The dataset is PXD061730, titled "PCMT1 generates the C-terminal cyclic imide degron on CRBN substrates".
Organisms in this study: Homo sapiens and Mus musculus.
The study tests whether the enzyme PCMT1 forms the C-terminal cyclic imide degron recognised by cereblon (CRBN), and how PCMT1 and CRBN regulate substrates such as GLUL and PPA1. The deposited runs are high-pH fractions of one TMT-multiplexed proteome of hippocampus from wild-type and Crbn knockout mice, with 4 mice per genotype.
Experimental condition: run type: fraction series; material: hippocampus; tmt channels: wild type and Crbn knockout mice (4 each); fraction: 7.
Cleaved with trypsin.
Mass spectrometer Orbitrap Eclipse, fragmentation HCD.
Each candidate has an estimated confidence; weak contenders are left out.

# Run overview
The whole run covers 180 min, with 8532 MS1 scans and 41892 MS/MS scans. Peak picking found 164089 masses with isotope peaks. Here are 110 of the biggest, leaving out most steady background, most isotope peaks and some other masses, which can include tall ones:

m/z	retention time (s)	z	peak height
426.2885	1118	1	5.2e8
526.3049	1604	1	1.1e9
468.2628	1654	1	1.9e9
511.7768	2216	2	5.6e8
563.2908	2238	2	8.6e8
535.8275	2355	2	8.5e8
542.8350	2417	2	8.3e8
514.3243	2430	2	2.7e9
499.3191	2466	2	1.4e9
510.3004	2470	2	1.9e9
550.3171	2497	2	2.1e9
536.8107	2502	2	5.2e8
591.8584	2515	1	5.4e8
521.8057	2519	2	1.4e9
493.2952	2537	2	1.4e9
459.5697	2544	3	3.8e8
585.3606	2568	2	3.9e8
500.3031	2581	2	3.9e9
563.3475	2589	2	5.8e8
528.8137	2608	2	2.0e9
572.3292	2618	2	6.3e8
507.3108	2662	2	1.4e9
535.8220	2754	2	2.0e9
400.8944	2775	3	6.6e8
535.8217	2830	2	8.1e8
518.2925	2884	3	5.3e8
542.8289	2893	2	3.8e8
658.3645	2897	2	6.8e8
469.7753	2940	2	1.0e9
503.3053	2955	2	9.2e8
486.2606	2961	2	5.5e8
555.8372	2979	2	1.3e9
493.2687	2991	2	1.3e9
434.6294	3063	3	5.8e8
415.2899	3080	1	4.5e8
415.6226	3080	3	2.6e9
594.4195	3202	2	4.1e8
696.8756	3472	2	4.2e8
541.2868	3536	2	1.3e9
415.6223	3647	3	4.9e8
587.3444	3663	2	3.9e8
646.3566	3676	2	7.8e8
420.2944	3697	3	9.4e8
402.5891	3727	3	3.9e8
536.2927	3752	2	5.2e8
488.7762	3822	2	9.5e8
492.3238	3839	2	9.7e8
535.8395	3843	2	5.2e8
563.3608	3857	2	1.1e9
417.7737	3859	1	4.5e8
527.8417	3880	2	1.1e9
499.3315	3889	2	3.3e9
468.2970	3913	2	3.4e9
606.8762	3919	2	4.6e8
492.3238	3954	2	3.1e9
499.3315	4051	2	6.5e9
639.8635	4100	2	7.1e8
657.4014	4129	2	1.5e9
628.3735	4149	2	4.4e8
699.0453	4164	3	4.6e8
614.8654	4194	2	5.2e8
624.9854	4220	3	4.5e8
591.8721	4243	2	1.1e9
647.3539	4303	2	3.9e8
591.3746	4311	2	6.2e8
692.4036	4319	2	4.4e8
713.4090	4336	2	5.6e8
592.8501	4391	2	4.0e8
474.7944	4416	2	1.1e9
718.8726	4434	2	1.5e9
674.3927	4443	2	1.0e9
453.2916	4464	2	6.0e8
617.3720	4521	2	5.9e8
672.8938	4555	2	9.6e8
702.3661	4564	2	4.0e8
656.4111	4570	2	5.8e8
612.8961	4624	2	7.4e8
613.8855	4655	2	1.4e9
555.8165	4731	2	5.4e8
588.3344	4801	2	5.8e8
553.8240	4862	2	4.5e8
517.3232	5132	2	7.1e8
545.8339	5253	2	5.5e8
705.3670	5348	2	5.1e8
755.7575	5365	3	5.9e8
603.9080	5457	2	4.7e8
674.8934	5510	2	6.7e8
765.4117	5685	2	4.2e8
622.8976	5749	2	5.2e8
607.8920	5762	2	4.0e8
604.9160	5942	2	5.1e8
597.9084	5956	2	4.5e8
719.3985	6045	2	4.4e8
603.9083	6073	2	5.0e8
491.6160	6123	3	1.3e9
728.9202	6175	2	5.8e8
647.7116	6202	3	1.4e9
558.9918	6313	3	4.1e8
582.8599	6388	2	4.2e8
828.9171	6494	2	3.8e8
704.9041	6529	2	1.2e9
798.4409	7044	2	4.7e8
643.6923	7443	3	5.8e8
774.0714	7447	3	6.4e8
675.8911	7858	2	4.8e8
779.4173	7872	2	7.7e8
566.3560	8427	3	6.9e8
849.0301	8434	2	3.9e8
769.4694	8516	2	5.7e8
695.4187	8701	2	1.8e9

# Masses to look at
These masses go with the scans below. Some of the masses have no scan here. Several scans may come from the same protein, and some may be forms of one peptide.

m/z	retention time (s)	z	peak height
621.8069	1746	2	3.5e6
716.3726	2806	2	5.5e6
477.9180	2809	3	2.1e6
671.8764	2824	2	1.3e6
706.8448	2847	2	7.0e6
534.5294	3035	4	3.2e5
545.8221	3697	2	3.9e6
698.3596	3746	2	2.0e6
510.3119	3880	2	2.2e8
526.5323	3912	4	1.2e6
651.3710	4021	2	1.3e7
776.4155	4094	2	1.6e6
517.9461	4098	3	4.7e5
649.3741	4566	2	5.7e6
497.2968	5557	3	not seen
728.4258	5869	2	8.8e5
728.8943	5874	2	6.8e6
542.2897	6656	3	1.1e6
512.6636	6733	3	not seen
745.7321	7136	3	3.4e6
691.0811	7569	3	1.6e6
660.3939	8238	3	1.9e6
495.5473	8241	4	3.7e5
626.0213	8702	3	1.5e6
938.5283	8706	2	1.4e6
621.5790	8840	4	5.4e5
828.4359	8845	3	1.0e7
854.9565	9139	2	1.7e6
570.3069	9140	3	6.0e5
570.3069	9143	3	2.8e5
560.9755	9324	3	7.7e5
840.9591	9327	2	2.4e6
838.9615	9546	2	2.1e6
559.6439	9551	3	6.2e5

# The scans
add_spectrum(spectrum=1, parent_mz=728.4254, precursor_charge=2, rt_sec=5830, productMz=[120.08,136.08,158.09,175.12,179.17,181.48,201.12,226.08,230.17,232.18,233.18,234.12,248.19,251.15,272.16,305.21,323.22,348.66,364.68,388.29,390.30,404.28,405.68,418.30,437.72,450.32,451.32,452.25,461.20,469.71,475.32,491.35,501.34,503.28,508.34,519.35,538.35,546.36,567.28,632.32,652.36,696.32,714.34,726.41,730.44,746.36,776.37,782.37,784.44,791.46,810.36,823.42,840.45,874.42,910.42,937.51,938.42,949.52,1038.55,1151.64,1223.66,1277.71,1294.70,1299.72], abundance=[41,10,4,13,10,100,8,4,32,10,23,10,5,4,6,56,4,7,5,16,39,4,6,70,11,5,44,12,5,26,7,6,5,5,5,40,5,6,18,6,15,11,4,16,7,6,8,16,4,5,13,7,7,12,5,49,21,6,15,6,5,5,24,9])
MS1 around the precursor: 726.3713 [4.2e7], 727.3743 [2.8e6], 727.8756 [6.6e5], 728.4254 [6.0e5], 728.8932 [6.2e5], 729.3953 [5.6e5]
Leading candidate: [+304.2071]-LTPNGW[+31.9898]K[+304.2071] (highly likely)
Protein: 2,4-dienoyl-CoA reductase [(3E)-enoyl-CoA-producing], mitochondrial (Decr1, Q9CQ62)
Peaks accounted for:
  418.30 b1
  305.21 tag ion
  937.51 y5
  451.32 y1
  519.35 b2
  390.30 a1
  726.41 y3
  1038.55 y6
  652.36 y2-NH3
  840.45 y4
  823.42 y4-NH3
  730.44 b4
  491.35 a2
  501.34 b2-H2O

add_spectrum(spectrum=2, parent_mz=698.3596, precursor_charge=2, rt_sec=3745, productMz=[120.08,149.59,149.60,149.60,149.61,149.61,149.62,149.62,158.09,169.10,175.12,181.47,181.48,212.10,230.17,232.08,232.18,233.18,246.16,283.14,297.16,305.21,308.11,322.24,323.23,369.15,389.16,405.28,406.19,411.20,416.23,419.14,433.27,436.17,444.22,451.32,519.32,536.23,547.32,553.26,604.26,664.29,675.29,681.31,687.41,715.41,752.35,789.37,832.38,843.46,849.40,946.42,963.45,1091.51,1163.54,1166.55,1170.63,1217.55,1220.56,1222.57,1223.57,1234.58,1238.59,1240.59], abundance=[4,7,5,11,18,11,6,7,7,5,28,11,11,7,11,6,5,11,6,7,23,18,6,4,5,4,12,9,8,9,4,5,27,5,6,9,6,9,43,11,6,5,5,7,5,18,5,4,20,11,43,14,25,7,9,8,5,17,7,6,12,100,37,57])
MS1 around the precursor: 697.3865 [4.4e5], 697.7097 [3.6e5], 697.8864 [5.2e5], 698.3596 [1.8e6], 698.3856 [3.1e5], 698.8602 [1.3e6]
Leading candidate: [+304.2071]-QNPAQFC[+57.0215]AR (almost certain)
Protein: Reticulophagy regulator 2 (Retreg2, Q6NS82)
Peaks accounted for:
  849.40 y7
  547.32 b2
  175.12 y1
  433.27 b1
  963.45 y8
  297.16 internal PAQ
  832.38 y7-NH3
  305.21 tag ion
  715.41 b4
  946.42 y8-NH3
  389.16 y3-NH3
  553.26 y4
  843.46 b5
  405.28 a1
  411.20 internal NPAQ
  536.23 y4-NH3
  406.19 y3
  283.14 internal NPA
  158.09 y1-NH3
  681.31 y5
  519.32 a2
  246.16 y2
  444.22 internal PAQF
  604.26 internal PAQFC[+57.0215]
  687.41 a4
  675.29 internal PAQFC[+57.0215]A
  436.17 internal QFC[+57.0215]
  664.29 y5-NH3
  752.35 y6
  120.08 immonium F

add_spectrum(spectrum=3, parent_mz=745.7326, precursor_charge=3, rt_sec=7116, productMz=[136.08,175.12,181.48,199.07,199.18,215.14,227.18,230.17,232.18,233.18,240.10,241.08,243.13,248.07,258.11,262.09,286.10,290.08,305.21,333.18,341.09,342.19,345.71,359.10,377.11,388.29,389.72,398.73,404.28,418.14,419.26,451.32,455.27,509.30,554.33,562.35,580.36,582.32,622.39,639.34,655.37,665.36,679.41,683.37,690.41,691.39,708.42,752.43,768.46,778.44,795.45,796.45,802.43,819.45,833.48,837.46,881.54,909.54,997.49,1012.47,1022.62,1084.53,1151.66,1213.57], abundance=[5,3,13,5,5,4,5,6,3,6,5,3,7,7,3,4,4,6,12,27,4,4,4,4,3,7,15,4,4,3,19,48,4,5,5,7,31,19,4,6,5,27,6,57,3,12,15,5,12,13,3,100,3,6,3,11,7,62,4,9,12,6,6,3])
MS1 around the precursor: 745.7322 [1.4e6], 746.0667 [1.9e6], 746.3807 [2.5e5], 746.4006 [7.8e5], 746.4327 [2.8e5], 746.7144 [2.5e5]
Leading candidate: [+304.2071]-NYTLLLESC[+57.0215]EQEK[+304.2071] (almost certain)
Protein: Myosin phosphatase Rho-interacting protein (Mprip, Q5SWZ5)
Peaks accounted for:
  796.45 b4
  909.54 b5
  683.37 b3
  451.32 y1
  580.36 y2
  665.36 b3-H2O
  419.26 b1
  582.32 b2
  708.42 y3
  778.44 b4-H2O
  768.46 a4
  691.39 y3-NH3
  1022.62 b6
  305.21 tag ion
  837.46 y4
  562.35 y2-H2O
  243.13 internal LE
  248.07 internal SC[+57.0215]
  881.54 a5
  290.08 internal C[+57.0215]E
  1084.53 y6
  819.45 y4-H2O
  1151.66 b7
  554.33 a2
  655.37 a3
  136.08 immonium Y
  227.18 internal LL
  199.18 internal LL-CO
  240.10 internal EQ-H2O
  262.09 internal C[+57.0215]E-CO
  997.49 y5
  359.10 internal ESC[+57.0215]-H2O
  215.14 internal TL
  345.71 y3-H2O^2
  690.41 y3-H2O
  258.11 internal EQ
  377.11 internal ESC[+57.0215]
  1213.57 y7
  418.14 internal C[+57.0215]EQ

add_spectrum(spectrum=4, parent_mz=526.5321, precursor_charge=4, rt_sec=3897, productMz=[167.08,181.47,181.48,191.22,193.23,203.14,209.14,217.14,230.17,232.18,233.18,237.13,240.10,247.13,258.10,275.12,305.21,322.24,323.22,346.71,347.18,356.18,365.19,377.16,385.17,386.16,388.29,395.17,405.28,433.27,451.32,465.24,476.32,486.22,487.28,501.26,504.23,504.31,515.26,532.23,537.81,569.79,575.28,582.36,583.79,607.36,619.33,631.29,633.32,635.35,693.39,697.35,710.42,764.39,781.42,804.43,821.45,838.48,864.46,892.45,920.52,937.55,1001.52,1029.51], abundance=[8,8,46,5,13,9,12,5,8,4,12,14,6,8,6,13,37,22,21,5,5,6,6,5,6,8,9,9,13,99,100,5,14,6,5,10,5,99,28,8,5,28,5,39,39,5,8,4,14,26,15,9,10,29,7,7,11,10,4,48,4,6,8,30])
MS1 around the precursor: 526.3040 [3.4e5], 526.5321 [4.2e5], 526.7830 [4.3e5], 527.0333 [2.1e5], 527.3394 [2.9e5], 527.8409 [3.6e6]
Leading candidate: [+304.2071]-QAMEQHHVQQMK[+304.2071] (almost certain)
Protein: Myosin phosphatase Rho-interacting protein (Mprip, Q5SWZ5)
Peaks accounted for:
  451.32 y1
  433.27 b1
  504.31 b2
  892.45 b5
  583.79 b7^2
  582.36 y2
  305.21 tag ion
  1029.51 b6
  764.39 b4
  515.26 b6^2
  635.35 b3
  693.39 y3-NH3
  476.32 a2
  237.13 internal HV
  633.32 b8^2
  405.28 a1
  275.12 internal HH
  209.14 internal HV-CO
  821.45 y4-NH3
  838.48 y4
  710.42 y3
  395.17 internal EQH
  697.35 b9^2
  247.13 internal HH-CO
  1001.52 a6
  532.23 internal EQHH
  365.19 internal HVQ
  937.55 y5
  607.36 a3
  377.16 internal EQH-H2O
  575.28 b7-NH3^2
  537.81 y6^2
  465.24 b9^3
  487.28 b2-NH3
  864.46 a5
  920.52 y5-NH3

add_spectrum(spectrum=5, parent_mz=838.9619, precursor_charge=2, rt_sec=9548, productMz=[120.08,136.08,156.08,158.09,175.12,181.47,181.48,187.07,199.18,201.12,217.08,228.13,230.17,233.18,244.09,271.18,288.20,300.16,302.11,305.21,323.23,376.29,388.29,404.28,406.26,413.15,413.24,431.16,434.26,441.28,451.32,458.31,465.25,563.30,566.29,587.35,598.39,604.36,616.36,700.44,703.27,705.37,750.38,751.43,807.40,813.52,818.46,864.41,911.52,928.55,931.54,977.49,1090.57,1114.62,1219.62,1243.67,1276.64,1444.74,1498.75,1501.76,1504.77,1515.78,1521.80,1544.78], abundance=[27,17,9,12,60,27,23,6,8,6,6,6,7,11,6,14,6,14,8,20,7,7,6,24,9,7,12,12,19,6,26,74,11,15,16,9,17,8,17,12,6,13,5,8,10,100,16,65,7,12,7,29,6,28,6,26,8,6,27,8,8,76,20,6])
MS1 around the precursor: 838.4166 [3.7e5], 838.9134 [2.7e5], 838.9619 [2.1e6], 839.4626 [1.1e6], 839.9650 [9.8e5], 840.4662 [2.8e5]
Leading candidate: [+304.2071]-EEWDIIEGLIR (almost certain)
Protein: 2,4-dienoyl-CoA reductase [(3E)-enoyl-CoA-producing], mitochondrial (Decr1, Q9CQ62)
Peaks accounted for:
  813.52 y7
  458.31 y4
  864.41 b4
  175.12 y1
  977.49 b5
  1114.62 y9
  1243.67 y10
  305.21 tag ion
  434.26 b1
  563.30 b2
  300.16 internal IEG
  271.18 y2-NH3
  928.55 y8
  431.16 internal EWD
  700.44 y6
  158.09 y1-NH3
  413.24 internal IIEG
  587.35 y5
  406.26 a1
  302.11 internal WD
  1276.64 b8
  911.52 y8-NH3
  413.15 internal EWD-H2O
  288.20 y2
  187.07 internal EG
  1090.57 b6
  441.28 y4-NH3
  1219.62 b7

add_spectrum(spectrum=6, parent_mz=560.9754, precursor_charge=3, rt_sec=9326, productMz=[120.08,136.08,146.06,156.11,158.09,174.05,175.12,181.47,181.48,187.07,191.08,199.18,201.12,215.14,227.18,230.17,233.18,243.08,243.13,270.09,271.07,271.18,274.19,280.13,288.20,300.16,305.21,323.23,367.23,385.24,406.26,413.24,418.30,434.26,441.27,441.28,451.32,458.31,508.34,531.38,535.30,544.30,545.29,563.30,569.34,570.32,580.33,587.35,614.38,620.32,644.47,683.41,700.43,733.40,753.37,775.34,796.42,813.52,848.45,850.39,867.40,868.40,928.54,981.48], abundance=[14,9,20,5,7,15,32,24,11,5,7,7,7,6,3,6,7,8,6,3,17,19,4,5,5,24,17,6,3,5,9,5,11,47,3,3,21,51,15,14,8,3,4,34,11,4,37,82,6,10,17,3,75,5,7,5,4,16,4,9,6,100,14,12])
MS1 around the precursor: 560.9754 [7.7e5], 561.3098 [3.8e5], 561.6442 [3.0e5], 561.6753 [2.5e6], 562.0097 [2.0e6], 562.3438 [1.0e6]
Relative to scan 5, the neutral mass is about 4.00 Da heavier. The peaks in common include that scan's b2, y1, y2, y4, y5, y6, y7 and y8. Moved by the same mass: that scan's b4 to 868.40, b5 to 981.48.
Leading candidate: [+304.2071]-EEW[+3.9949]DIIEGLIR (highly likely)
Protein: 2,4-dienoyl-CoA reductase [(3E)-enoyl-CoA-producing], mitochondrial (Decr1, Q9CQ62)
Peaks accounted for:
  868.40 b4
  587.35 y5
  700.43 y6
  458.31 y4
  434.26 b1
  563.30 b2
  175.12 y1
  300.16 internal IEG
  271.18 y2-NH3
  305.21 tag ion
  813.52 y7
  928.54 y8
  981.48 b5
  569.34 y5-H2O
  406.26 a1
  850.39 b4-H2O
  535.30 a2
  158.09 y1-NH3
  199.18 internal II-CO
  753.37 b3
  243.13 internal IE
  215.14 internal IE-CO
  413.24 internal IIEG
  187.07 internal EG
  288.20 y2
  570.32 y5-NH3
  545.29 b2-H2O
  441.28 y4-NH3
  227.18 internal II
  683.41 y6-NH3

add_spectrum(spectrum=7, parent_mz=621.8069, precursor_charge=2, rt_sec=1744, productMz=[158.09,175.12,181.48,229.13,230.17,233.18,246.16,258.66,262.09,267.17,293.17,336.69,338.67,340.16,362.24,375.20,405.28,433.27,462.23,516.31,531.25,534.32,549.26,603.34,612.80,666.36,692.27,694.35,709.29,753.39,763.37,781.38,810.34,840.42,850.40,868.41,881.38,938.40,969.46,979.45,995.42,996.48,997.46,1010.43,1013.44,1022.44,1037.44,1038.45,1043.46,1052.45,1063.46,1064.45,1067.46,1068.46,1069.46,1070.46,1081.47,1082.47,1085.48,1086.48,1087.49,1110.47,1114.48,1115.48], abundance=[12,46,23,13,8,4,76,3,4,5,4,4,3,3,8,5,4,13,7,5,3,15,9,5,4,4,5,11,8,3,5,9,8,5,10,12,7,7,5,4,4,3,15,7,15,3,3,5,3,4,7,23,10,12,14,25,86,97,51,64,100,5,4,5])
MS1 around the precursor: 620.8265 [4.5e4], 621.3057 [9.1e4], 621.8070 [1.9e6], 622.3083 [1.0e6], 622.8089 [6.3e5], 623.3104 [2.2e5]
Leading candidate: [+304.2071]-GATC[+57.0215]SSEAR (almost certain)
Protein: G protein-regulated inducer of neurite outgrowth 3 (Gprin3, Q8BWS5)
Peaks accounted for:
  246.16 y2
  175.12 y1
  997.46 b7
  534.32 b3
  229.13 y2-NH3
  433.27 b2
  158.09 y1-NH3
  868.41 b6
  694.35 b4
  850.40 b6-H2O
  781.38 b5
  549.26 y5
  709.29 y6
  810.34 y7
  362.24 b1
  881.38 y8
  462.23 y4
  763.37 b5-H2O
  516.31 b3-H2O
  969.46 a7
  840.42 a6
  692.27 y6-NH3
  375.20 y3
  666.36 a4
  612.80 prec-H2O^2
  405.28 a2
  979.45 b7-H2O
  531.25 y5-H2O
  753.39 a5

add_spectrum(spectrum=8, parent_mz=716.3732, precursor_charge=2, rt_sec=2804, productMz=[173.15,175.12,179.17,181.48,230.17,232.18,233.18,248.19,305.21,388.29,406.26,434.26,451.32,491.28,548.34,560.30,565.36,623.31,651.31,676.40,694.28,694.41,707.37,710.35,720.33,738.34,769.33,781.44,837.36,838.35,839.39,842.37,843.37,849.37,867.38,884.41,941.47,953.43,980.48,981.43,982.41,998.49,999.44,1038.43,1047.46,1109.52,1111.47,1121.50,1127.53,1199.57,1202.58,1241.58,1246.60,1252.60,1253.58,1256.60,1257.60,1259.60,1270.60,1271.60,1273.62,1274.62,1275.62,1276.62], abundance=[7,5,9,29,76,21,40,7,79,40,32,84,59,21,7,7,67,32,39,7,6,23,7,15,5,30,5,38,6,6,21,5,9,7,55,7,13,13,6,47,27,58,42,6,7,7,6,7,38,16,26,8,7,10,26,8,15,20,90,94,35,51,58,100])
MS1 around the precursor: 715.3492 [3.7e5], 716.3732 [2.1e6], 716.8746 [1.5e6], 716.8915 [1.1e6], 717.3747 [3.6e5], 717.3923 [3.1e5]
Leading candidate: [+304.2071]-EGC[+57.0215]SENK[+304.2071] (almost certain)
Protein: G protein-regulated inducer of neurite outgrowth 3 (Gprin3, Q8BWS5)
Peaks accounted for:
  434.26 b1
  305.21 tag ion
  565.36 y2
  451.32 y1
  998.49 y6
  867.38 b5
  981.43 b6
  651.31 b3
  781.44 y4
  406.26 a1
  623.31 a3
  738.34 b4
  694.41 y3
  491.28 b2
  839.39 a5
  710.35 a4
  941.47 y5
  953.43 a6
  676.40 y3-H2O
  548.34 y2-NH3
  707.37 prec-H2O^2
  849.37 b5-H2O
  980.48 y6-H2O
  720.33 b4-H2O

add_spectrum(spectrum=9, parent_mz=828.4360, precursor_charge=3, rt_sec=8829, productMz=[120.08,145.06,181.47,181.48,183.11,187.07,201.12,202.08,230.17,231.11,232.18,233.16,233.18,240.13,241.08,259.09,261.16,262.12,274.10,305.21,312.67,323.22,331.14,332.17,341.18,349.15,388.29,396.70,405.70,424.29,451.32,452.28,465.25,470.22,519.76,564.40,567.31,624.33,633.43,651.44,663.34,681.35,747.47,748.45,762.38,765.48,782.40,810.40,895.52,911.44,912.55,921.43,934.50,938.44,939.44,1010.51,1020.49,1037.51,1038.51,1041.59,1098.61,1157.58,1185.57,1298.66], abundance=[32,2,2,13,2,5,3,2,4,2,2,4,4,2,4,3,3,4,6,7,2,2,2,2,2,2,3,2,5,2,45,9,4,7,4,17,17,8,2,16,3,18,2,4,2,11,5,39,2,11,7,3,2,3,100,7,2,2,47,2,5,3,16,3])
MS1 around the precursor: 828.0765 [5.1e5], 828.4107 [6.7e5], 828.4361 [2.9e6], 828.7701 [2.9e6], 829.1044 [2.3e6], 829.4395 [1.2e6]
Leading candidate: [+304.2071]-FDGGEEVFLSGEFNSLK[+304.2071] (almost certain)
Protein: 2,4-dienoyl-CoA reductase [(3E)-enoyl-CoA-producing], mitochondrial (Decr1, Q9CQ62)
Peaks accounted for:
  939.44 b6
  1038.51 b7
  451.32 y1
  810.40 b5
  120.08 immonium F
  681.35 b4
  564.40 y2
  567.31 b2
  1185.57 b8
  651.44 y3
  765.48 y4
  911.44 a6
  452.28 b1
  624.33 b3
  1010.51 a7
  305.21 tag ion
  912.55 y5
  274.10 internal SGE
  782.40 a5
  187.07 internal GE
  1098.61 y7
  233.16 internal FL-CO
  262.12 internal FN
  241.08 internal EE-H2O
  748.45 y4-NH3
  201.12 internal LS
  921.43 b6-H2O
  1157.58 a8
  1298.66 b9
  261.16 internal FL
  259.09 internal EE
  663.34 b4-H2O
  202.08 internal NS
  1020.49 b7-H2O
  183.11 internal LS-H2O
  145.06 internal SG
  424.29 a1
  633.43 y3-H2O
  895.52 y5-NH3
  349.15 internal FNS
  331.14 internal FNS-H2O
  747.47 y4-H2O
  1041.59 y6

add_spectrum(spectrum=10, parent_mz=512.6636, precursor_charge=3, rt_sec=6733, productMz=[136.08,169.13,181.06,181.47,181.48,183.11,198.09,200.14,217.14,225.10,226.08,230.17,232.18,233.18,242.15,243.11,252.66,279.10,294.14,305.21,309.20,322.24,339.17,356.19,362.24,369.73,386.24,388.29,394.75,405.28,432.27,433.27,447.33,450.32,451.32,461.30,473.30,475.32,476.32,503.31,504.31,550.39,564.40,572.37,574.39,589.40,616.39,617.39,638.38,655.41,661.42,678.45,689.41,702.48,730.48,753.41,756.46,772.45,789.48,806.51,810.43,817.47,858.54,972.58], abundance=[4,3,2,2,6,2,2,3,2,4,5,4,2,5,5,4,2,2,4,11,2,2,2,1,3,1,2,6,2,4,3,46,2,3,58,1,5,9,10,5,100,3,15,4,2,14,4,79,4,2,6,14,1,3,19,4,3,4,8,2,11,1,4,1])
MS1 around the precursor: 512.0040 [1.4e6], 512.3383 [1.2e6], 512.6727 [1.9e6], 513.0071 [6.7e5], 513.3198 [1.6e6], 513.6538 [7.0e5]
Leading candidate: [+304.2071]-QALLQNLK[+304.2071] (almost certain)
Protein: Myosin phosphatase Rho-interacting protein (Mprip, Q5SWZ5)
Peaks accounted for:
  504.31 b2
  617.39 b3
  451.32 y1
  433.27 b1
  730.48 b4
  564.40 y2
  678.45 y3
  589.40 a3
  305.21 tag ion
  476.32 a2
  789.48 y4-NH3
  661.42 y3-NH3
  242.15 internal LQ
  405.28 a1
  858.54 b5
  243.11 internal QN
  702.48 a4
  806.51 y4
  356.19 internal LQN
  972.58 b6

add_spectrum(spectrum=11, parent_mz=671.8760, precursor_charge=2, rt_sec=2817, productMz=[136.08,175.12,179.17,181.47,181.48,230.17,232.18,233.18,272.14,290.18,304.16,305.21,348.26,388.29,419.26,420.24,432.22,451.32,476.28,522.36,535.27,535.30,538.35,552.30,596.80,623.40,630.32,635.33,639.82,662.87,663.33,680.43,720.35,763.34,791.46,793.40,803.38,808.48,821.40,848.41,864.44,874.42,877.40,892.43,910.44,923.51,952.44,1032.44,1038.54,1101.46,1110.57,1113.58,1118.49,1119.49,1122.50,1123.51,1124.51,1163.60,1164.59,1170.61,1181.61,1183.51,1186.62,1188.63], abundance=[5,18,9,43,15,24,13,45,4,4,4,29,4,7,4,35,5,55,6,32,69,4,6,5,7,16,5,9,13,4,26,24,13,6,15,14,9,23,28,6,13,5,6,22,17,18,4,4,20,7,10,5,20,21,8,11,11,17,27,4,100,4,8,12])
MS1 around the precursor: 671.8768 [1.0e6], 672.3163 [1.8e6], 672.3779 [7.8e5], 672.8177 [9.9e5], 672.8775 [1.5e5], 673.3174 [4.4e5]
Leading candidate: [+304.2071]-DDQGTAK[+304.2071] (almost certain)
Protein: MAGUK p55 subfamily member 7 (Mpp7, Q8BVD5)
Peaks accounted for:
  535.27 b2
  451.32 y1
  420.24 b1
  522.36 y2
  305.21 tag ion
  821.40 b5
  663.33 b3
  680.43 y4
  808.48 y5
  892.43 b6
  923.51 y6
  623.40 y3
  791.46 y5-NH3
  793.40 a5
  864.44 a6
  720.35 b4
  803.38 b5-H2O
  635.33 a3
  874.42 b6-H2O
  662.87 prec-H2O^2

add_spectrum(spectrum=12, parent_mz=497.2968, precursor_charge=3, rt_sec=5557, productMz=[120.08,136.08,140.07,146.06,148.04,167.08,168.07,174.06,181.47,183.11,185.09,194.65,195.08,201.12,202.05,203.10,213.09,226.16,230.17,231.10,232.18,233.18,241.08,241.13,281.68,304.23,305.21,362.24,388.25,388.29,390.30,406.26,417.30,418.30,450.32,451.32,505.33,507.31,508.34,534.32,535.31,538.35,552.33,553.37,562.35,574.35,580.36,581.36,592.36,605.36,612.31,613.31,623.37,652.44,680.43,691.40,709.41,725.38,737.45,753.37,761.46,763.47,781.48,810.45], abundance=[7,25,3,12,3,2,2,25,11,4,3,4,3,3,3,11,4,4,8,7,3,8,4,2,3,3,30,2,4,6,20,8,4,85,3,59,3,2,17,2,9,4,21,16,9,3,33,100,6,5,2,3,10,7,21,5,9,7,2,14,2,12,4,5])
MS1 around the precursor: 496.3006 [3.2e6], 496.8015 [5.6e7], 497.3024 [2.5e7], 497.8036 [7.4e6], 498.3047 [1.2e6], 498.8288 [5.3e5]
Leading candidate: [+304.2071]-LYVTEEK[+304.2071] (almost certain)
Protein: Myosin phosphatase Rho-interacting protein (Mprip, Q5SWZ5)
Peaks accounted for:
  581.36 b2
  418.30 b1
  451.32 y1
  580.36 y2
  305.21 tag ion
  136.08 immonium Y
  680.43 b3
  390.30 a1
  553.37 a2
  763.47 b4-H2O
  203.10 internal TE-CO
  562.35 y2-H2O
  709.41 y3
  231.10 internal TE
  652.44 a3
  810.45 y4
  691.40 y3-H2O
  213.09 internal TE-H2O
  781.48 b4
  226.16 y1^2
  183.11 internal VT-H2O
  281.68 y2-H2O^2
  201.12 internal VT

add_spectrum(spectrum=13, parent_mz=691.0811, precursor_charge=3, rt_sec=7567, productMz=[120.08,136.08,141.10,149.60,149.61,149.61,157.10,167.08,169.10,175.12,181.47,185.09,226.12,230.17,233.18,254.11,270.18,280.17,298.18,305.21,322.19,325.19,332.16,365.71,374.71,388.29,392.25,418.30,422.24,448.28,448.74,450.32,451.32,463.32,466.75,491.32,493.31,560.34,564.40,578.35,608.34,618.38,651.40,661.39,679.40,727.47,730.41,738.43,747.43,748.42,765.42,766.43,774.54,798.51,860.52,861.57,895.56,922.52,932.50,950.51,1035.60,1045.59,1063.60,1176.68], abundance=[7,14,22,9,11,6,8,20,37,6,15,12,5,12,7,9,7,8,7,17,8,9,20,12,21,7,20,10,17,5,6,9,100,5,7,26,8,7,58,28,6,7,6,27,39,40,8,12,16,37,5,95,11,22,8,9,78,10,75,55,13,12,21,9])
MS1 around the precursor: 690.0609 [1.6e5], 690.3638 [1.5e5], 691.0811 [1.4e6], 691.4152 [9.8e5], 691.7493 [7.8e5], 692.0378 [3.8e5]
Leading candidate: [+304.2071]-SVSTSPSILPAYLK[+304.2071] (almost certain)
Protein: G protein-regulated inducer of neurite outgrowth 3 (Gprin3, Q8BWS5)
Peaks accounted for:
  451.32 y1
  766.43 b5
  895.56 y5
  932.50 b7-H2O
  564.40 y2
  950.51 b7
  727.47 y3
  679.40 b4
  169.10 internal PA
  748.42 b5-H2O
  578.35 b3
  661.39 b4-H2O
  491.32 b2
  798.51 y4
  141.10 internal PA-CO
  1063.60 b8
  332.16 internal PAY
  167.08 internal SP-H2O
  392.25 b1
  305.21 tag ion
  136.08 immonium Y
  1035.60 a8
  185.09 internal SP
  738.43 a5
  1045.59 b8-H2O
  922.52 a7
  1176.68 b9
  157.10 internal SP-CO
  280.17 internal PSI-H2O
  298.18 internal PSI
  560.34 b3-H2O
  651.40 a4
  463.32 a2
  448.28 y5^2

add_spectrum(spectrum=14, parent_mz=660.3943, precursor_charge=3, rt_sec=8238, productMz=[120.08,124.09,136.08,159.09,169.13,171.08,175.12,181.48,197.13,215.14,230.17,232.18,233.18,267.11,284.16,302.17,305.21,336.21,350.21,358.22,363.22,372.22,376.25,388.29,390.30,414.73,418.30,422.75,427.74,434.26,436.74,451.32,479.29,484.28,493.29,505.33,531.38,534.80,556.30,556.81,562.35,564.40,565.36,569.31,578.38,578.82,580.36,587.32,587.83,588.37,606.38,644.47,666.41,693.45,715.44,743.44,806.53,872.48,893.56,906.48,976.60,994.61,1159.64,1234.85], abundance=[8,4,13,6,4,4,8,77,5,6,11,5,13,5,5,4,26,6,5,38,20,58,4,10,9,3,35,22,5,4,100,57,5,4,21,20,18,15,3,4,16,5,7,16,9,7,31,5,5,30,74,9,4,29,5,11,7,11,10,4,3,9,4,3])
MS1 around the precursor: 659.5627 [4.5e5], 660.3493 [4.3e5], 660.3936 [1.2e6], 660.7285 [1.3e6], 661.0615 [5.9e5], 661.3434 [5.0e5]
Leading candidate: [+304.2071]-LSTHELTSLLEK[+304.2071] (almost certain)
Protein: Myosin phosphatase Rho-interacting protein (Mprip, Q5SWZ5)
Peaks accounted for:
  436.74 b5^2
  606.38 b3
  372.22 b4^2
  451.32 y1
  418.30 b1
  580.36 y2
  588.37 b3-H2O
  693.45 y3
  305.21 tag ion
  493.29 b6^2
  363.22 b4-H2O^2
  505.33 b2
  562.35 y2-H2O
  534.80 b7-H2O^2
  743.44 b4
  872.48 b5
  893.56 y5
  994.61 y6
  578.38 a3
  390.30 a1
  806.53 y4
  215.14 internal LT
  284.16 internal LTS-H2O
  715.44 a4
  587.83 b8^2 13C
  587.32 b8^2
  197.13 internal LT-H2O
  427.74 b5-H2O^2
  267.11 internal HE
  302.17 internal LTS
  484.28 b6-H2O^2
  976.60 y6-H2O

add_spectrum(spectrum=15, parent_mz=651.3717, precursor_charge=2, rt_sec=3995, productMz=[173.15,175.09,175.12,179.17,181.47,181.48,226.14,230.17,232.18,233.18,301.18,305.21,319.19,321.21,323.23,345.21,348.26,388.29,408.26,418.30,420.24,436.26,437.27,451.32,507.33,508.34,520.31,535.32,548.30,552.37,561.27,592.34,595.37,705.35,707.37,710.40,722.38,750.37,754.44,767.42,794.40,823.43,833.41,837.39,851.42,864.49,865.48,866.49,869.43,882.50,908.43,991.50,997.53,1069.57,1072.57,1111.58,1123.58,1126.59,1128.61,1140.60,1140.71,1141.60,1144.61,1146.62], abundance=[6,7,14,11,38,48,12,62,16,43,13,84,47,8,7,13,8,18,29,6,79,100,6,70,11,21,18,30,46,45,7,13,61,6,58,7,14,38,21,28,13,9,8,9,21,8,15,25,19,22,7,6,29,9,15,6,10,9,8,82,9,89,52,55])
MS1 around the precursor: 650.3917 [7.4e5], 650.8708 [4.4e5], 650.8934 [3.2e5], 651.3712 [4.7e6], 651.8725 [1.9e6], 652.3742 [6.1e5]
Leading candidate: [+304.2071]-MVGN[+0.9840]SGK[+304.2071] (almost certain)
Protein: Protein-L-isoaspartate(D-aspartate) O-methyltransferase (Pcmt1, P23506)
Peaks accounted for:
  436.26 b1
  305.21 tag ion
  451.32 y1
  595.37 y3
  707.37 b4
  535.32 b2
  408.26 a1
  767.42 y5
  866.49 y6
  851.42 b6
  508.34 y2
  592.34 b3
  794.40 b5
  507.33 a2
  823.43 a6
  833.41 b6-H2O
  710.40 y4

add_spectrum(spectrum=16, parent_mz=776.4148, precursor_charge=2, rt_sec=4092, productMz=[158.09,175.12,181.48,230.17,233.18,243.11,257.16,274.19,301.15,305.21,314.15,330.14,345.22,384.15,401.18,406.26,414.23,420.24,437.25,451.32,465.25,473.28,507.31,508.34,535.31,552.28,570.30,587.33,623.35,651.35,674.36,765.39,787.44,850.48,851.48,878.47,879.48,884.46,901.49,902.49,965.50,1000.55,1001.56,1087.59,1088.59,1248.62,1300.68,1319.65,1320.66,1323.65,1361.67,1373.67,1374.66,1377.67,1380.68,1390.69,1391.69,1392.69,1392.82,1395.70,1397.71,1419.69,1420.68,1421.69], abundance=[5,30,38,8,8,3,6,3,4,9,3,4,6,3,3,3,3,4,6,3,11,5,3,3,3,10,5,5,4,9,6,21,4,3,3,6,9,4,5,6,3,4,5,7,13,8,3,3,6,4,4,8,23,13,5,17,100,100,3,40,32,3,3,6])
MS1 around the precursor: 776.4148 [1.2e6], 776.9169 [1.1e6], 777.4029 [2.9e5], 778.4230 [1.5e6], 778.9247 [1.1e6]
Leading candidate: [+304.2071]-C[+57.0215]SVNISNQAVR (almost certain)
Protein: PDZ and LIM domain protein 2 (Pdlim2, Q8R1G6)
Peaks accounted for:
  175.12 y1
  765.39 b4
  465.25 b1
  552.28 b2
  651.35 b3
  305.21 tag ion
  1087.59 y10
  437.25 a1
  674.36 y6
  902.49 y8 13C
  257.16 y2-NH3
  878.47 b5
  345.22 y3
  570.30 y5-NH3
  901.49 y8
  1001.56 y9 13C
  158.09 y1-NH3
  587.33 y5
  473.28 y4
  787.44 y7
  301.15 internal SVN
  1000.55 y9
  330.14 internal SNQ
  884.46 y8-NH3
  623.35 a3
  274.19 y2
  965.50 b6
  414.23 internal SVNI
  401.18 internal SNQA
  314.15 internal NQA
  850.48 a5

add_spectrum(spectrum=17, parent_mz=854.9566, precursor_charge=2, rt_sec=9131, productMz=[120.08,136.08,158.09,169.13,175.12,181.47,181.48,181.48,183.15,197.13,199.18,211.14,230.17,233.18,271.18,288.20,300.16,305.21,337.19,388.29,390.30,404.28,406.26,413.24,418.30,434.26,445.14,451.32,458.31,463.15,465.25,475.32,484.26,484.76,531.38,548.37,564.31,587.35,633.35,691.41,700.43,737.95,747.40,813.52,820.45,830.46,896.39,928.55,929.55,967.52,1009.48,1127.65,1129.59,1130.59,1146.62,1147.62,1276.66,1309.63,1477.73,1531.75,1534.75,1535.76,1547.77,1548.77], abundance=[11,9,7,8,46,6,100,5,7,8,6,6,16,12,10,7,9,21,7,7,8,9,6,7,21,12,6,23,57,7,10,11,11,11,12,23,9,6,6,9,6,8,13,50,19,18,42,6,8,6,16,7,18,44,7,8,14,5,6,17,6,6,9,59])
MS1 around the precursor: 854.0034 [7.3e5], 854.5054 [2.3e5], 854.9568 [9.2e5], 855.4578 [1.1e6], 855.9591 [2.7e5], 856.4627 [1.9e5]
Compared with scan 5, this peptide measures about 31.99 Da heavier. The peaks in common include scan 5's b1, y1, y2, y4, y5, y6, y7 and y8. Moved by the same mass: scan 5's b4 to 896.39, b5 to 1009.48, y9 to 1146.62.
Leading candidate: [+304.2071]-EEW[+31.9898]DIIEGLIR (highly likely)
Protein: 2,4-dienoyl-CoA reductase [(3E)-enoyl-CoA-producing], mitochondrial (Decr1, Q9CQ62)
Peaks accounted for:
  458.31 y4
  813.52 y7
  175.12 y1
  896.39 b4
  305.21 tag ion
  1129.59 y9-NH3
  1009.48 b5
  434.26 b1
  271.18 y2-NH3
  300.16 internal IEG
  1147.62 y9 13C
  413.24 internal IIEG
  463.15 internal EW[+31.9898]D
  158.09 y1-NH3
  288.20 y2
  1146.62 y9
  587.35 y5
  928.55 y8
  700.43 y6
  445.14 internal EW[+31.9898]D-H2O
  406.26 a1

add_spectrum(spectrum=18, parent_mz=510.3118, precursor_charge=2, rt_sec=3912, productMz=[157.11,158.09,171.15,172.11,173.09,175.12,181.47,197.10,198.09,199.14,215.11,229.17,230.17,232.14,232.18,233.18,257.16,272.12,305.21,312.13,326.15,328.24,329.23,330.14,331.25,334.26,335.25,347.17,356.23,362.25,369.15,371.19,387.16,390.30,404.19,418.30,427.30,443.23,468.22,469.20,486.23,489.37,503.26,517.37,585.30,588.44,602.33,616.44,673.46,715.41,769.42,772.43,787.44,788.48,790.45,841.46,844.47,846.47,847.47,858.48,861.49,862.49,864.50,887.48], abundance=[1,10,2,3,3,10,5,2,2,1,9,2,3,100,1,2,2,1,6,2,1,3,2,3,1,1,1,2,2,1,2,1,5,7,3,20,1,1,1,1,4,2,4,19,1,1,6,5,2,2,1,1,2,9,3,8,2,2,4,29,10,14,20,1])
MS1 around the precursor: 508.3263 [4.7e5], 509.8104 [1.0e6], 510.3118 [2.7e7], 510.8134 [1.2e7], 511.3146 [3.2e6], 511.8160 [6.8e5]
Leading candidate: [+304.2071]-LVVGDGR (almost certain)
Protein: Protein-L-isoaspartate(D-aspartate) O-methyltransferase (Pcmt1, P23506)
Peaks accounted for:
  232.14 y2
  418.30 b1
  517.37 b2
  158.09 y1-NH3
  175.12 y1
  215.11 y2-NH3
  788.48 b5
  390.30 a1
  602.33 y6
  305.21 tag ion
  616.44 b3
  387.16 y4-NH3
  486.23 y5-NH3
  503.26 y5
  404.19 y4
  330.14 y3-NH3
  673.46 b4
  489.37 a2
  171.15 internal VV-CO
  347.17 y3
  199.14 internal VV
  157.11 y1-H2O
  371.19 internal VVGD
  272.12 internal VGD
  585.30 y6-NH3
  588.44 a3

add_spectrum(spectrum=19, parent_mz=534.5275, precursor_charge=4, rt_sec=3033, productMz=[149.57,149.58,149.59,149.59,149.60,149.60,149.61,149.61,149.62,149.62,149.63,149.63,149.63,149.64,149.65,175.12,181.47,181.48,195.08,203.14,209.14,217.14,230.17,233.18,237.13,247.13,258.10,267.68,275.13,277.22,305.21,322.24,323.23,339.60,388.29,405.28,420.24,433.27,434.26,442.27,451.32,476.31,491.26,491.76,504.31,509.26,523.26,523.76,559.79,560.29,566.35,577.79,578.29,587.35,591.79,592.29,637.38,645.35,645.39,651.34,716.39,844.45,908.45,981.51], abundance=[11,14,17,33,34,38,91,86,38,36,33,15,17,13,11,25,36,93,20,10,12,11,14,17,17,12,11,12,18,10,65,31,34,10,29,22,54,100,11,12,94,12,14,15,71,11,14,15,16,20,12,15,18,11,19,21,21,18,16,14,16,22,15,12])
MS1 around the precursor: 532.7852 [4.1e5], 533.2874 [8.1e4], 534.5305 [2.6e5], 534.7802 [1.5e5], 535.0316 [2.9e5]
Against scan 4, the neutral mass is about 31.98 Da heavier. Shared peaks include that scan's b1, b2 and y1.
Leading candidate: [+304.2071]-QAM[+15.9949]EQHHVQQM[+15.9949]K[+304.2071] (highly likely)
Protein: Myosin phosphatase Rho-interacting protein (Mprip, Q5SWZ5)
Peaks accounted for:
  433.27 b1
  451.32 y1
  504.31 b2
  305.21 tag ion
  405.28 a1
  844.45 b5-CH4SO
  592.29 b7^2 13C
  591.79 b7^2
  716.39 b4-CH4SO
  908.45 b5
  523.76 b6^2 13C
  523.26 b6^2
  651.34 b3
  476.31 a2
  981.51 b6-CH4SO
  587.35 b3-CH4SO

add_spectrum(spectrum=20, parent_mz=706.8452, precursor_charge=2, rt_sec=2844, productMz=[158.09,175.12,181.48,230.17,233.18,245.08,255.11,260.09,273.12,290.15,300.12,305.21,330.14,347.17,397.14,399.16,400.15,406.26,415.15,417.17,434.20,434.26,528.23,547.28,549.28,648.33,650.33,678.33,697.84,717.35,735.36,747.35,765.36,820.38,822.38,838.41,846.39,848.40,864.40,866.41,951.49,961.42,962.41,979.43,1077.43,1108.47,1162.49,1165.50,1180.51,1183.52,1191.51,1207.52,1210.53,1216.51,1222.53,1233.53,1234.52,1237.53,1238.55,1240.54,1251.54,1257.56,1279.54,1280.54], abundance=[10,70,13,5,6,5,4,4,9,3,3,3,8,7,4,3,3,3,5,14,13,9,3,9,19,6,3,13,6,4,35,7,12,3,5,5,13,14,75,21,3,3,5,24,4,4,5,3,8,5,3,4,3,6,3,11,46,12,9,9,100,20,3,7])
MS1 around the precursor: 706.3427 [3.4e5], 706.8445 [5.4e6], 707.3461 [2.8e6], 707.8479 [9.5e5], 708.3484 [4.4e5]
Leading candidate: [+304.2071]-EDESTISGDR (almost certain)
Protein: Myosin phosphatase Rho-interacting protein (Mprip, Q5SWZ5)
Peaks accounted for:
  864.40 y8
  175.12 y1
  735.36 y7
  979.43 y9
  866.41 b5
  549.28 b2
  848.40 b5-H2O
  417.17 y4-NH3
  846.39 y8-H2O
  434.20 y4
  678.33 b3
  765.36 b4
  158.09 y1-NH3
  434.26 b1
  547.28 y5
  273.12 y2-NH3
  330.14 y3-NH3
  347.17 y3
  747.35 b4-H2O
  648.33 y6
  697.84 prec-H2O^2
  245.08 internal DE
  838.41 a5
  962.41 y9-NH3
  717.35 y7-H2O
  260.09 internal SGD
  305.21 tag ion
  406.26 a1
  290.15 y2
  650.33 a3
  961.42 y9-H2O

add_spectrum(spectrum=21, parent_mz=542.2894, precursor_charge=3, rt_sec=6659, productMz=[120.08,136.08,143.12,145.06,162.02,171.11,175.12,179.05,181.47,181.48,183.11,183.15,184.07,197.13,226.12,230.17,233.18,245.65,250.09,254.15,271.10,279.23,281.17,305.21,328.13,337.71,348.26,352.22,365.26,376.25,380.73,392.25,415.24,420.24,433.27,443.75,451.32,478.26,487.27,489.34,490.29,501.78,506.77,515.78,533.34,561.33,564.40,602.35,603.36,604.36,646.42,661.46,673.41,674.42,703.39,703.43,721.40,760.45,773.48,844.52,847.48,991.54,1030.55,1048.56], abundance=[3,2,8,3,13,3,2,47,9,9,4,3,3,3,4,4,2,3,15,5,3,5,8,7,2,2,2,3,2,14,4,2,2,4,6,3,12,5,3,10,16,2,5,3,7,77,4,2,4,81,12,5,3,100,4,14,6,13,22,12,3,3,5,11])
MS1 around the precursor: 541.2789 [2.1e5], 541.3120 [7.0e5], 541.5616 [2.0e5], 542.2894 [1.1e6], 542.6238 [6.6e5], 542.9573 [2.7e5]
Leading candidate: [+304.2071]-ALDVGSGSGILTAC[+57.0215] (almost certain)
Protein: Protein-L-isoaspartate(D-aspartate) O-methyltransferase (Pcmt1, P23506)
Peaks accounted for:
  604.36 b3
  179.05 y1
  250.09 y2
  703.43 b4
  376.25 b1
  760.45 b5
  1048.56 b9
  489.34 b2
  305.21 tag ion
  1030.55 b9-H2O
  847.48 b6
  991.54 b8
  348.26 a1

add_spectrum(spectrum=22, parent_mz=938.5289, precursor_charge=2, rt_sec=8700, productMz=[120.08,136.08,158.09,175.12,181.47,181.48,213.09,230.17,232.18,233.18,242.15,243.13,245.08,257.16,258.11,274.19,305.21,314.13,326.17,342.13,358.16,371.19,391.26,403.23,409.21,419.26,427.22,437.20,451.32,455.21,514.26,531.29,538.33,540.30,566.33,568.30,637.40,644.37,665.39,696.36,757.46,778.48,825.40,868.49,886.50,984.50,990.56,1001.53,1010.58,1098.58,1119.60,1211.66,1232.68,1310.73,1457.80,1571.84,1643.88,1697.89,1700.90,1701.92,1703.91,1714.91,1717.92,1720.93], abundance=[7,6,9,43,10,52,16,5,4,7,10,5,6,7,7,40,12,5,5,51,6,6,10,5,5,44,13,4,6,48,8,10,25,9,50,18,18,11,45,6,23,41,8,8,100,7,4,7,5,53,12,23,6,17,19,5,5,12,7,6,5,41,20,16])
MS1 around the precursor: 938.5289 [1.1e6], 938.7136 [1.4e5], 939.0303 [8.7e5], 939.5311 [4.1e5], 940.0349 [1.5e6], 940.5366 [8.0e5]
Leading candidate: [+304.2071]-NFVLPDEIIQEVR (almost certain)
Protein: MRG/MORF4L-binding protein (Mrgbp, Q9DAT2)
Peaks accounted for:
  886.50 y7
  1098.58 y9
  342.13 internal PDE
  566.33 b2
  455.21 internal LPDE
  665.39 b3
  419.26 b1
  175.12 y1
  778.48 b4
  274.19 y2
  538.33 a2
  1211.66 y10
  757.46 y6
  1457.80 y12
  568.30 internal PDEII
  637.40 a3
  1310.73 y11
  213.09 internal PD
  305.21 tag ion
  1119.60 b7
  644.37 y5
  531.29 y4
  391.26 a1
  242.15 internal IQ
  158.09 y1-NH3
  868.49 y7-H2O
  514.26 y4-NH3
  120.08 immonium F
  1001.53 y8
  984.50 y8-NH3
  257.16 y2-NH3
  258.11 internal QE
  696.36 internal PDEIIQ
  358.16 internal DEI
  245.08 internal DE
  1232.68 b8
  371.19 internal IQE
  326.17 internal LPD
  243.13 internal EI
  403.23 y3
  990.56 b6

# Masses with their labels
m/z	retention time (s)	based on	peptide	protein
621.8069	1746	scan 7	[+304.2071]-GATC[+57.0215]SSEAR	Gprin3
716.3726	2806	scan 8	[+304.2071]-EGC[+57.0215]SENK[+304.2071]	Gprin3
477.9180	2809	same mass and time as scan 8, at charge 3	[+304.2071]-EGC[+57.0215]SENK[+304.2071]	Gprin3
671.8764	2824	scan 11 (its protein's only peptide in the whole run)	[+304.2071]-DDQGTAK[+304.2071]	Mpp7 (rests on one peptide)
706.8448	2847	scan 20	[+304.2071]-EDESTISGDR	Mprip
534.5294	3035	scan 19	[+304.2071]-QAM[+15.9949]EQHHVQQM[+15.9949]K[+304.2071]	Mprip
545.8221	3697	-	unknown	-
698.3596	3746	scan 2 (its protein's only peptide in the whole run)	[+304.2071]-QNPAQFC[+57.0215]AR	Retreg2 (rests on one peptide)
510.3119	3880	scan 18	[+304.2071]-LVVGDGR	Pcmt1
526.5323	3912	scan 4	[+304.2071]-QAMEQHHVQQMK[+304.2071]	Mprip
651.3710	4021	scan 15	[+304.2071]-MVGN[+0.9840]SGK[+304.2071]	Pcmt1
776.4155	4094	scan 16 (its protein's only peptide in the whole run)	[+304.2071]-C[+57.0215]SVNISNQAVR	Pdlim2 (rests on one peptide)
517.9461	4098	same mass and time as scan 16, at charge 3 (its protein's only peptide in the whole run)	[+304.2071]-C[+57.0215]SVNISNQAVR	Pdlim2 (rests on one peptide)
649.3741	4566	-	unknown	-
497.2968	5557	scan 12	[+304.2071]-LYVTEEK[+304.2071]	Mprip
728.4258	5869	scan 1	[+304.2071]-LTPNGW[+31.9898]K[+304.2071]	Decr1
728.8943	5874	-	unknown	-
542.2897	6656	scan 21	[+304.2071]-ALDVGSGSGILTAC[+57.0215]	Pcmt1
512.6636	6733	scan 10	[+304.2071]-QALLQNLK[+304.2071]	Mprip
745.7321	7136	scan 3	[+304.2071]-NYTLLLESC[+57.0215]EQEK[+304.2071]	Mprip
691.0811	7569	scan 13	[+304.2071]-SVSTSPSILPAYLK[+304.2071]	Gprin3
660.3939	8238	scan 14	[+304.2071]-LSTHELTSLLEK[+304.2071]	Mprip
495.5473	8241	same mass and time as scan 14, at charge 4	[+304.2071]-LSTHELTSLLEK[+304.2071]	Mprip
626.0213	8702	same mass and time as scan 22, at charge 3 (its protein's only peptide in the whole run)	[+304.2071]-NFVLPDEIIQEVR	Mrgbp (rests on one peptide)
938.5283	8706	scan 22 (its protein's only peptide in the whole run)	[+304.2071]-NFVLPDEIIQEVR	Mrgbp (rests on one peptide)
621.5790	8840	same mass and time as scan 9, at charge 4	[+304.2071]-FDGGEEVFLSGEFNSLK[+304.2071]	Decr1
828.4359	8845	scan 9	[+304.2071]-FDGGEEVFLSGEFNSLK[+304.2071]	Decr1
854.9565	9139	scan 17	[+304.2071]-EEW[+31.9898]DIIEGLIR	Decr1
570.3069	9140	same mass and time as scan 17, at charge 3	[+304.2071]-EEW[+31.9898]DIIEGLIR	Decr1
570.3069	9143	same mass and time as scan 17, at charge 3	[+304.2071]-EEW[+31.9898]DIIEGLIR	Decr1
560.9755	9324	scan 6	[+304.2071]-EEW[+3.9949]DIIEGLIR	Decr1
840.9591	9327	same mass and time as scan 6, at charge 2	[+304.2071]-EEW[+3.9949]DIIEGLIR	Decr1
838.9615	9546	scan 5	[+304.2071]-EEWDIIEGLIR	Decr1
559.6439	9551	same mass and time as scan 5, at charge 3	[+304.2071]-EEWDIIEGLIR	Decr1

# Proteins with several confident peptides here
- Scans 1, 5, 6, 9 and 17: 3 peptides of 2,4-dienoyl-CoA reductase [(3E)-enoyl-CoA-producing], mitochondrial (Decr1, Q9CQ62). These scans cover residues 156-162, 299-315 and 320-330 of its 335 residues.
- Scans 3, 4, 10, 12, 14, 19 and 20: 6 peptides of Myosin phosphatase Rho-interacting protein (Mprip, Q5SWZ5). These scans cover residues 246-255, 633-644, 866-886, 1230-1236 and 1828-1839 of its 2269 residues.
- Scans 7, 8 and 13: 3 peptides of G protein-regulated inducer of neurite outgrowth 3 (Gprin3, Q8BWS5). These scans cover residues 233-239, 265-273 and 323-336 of its 763 residues.
- Scans 15, 18 and 21: 3 peptides of Protein-L-isoaspartate(D-aspartate) O-methyltransferase (Pcmt1, P23506). These scans cover residues 82-95, 99-105 and 138-144 of its 227 residues.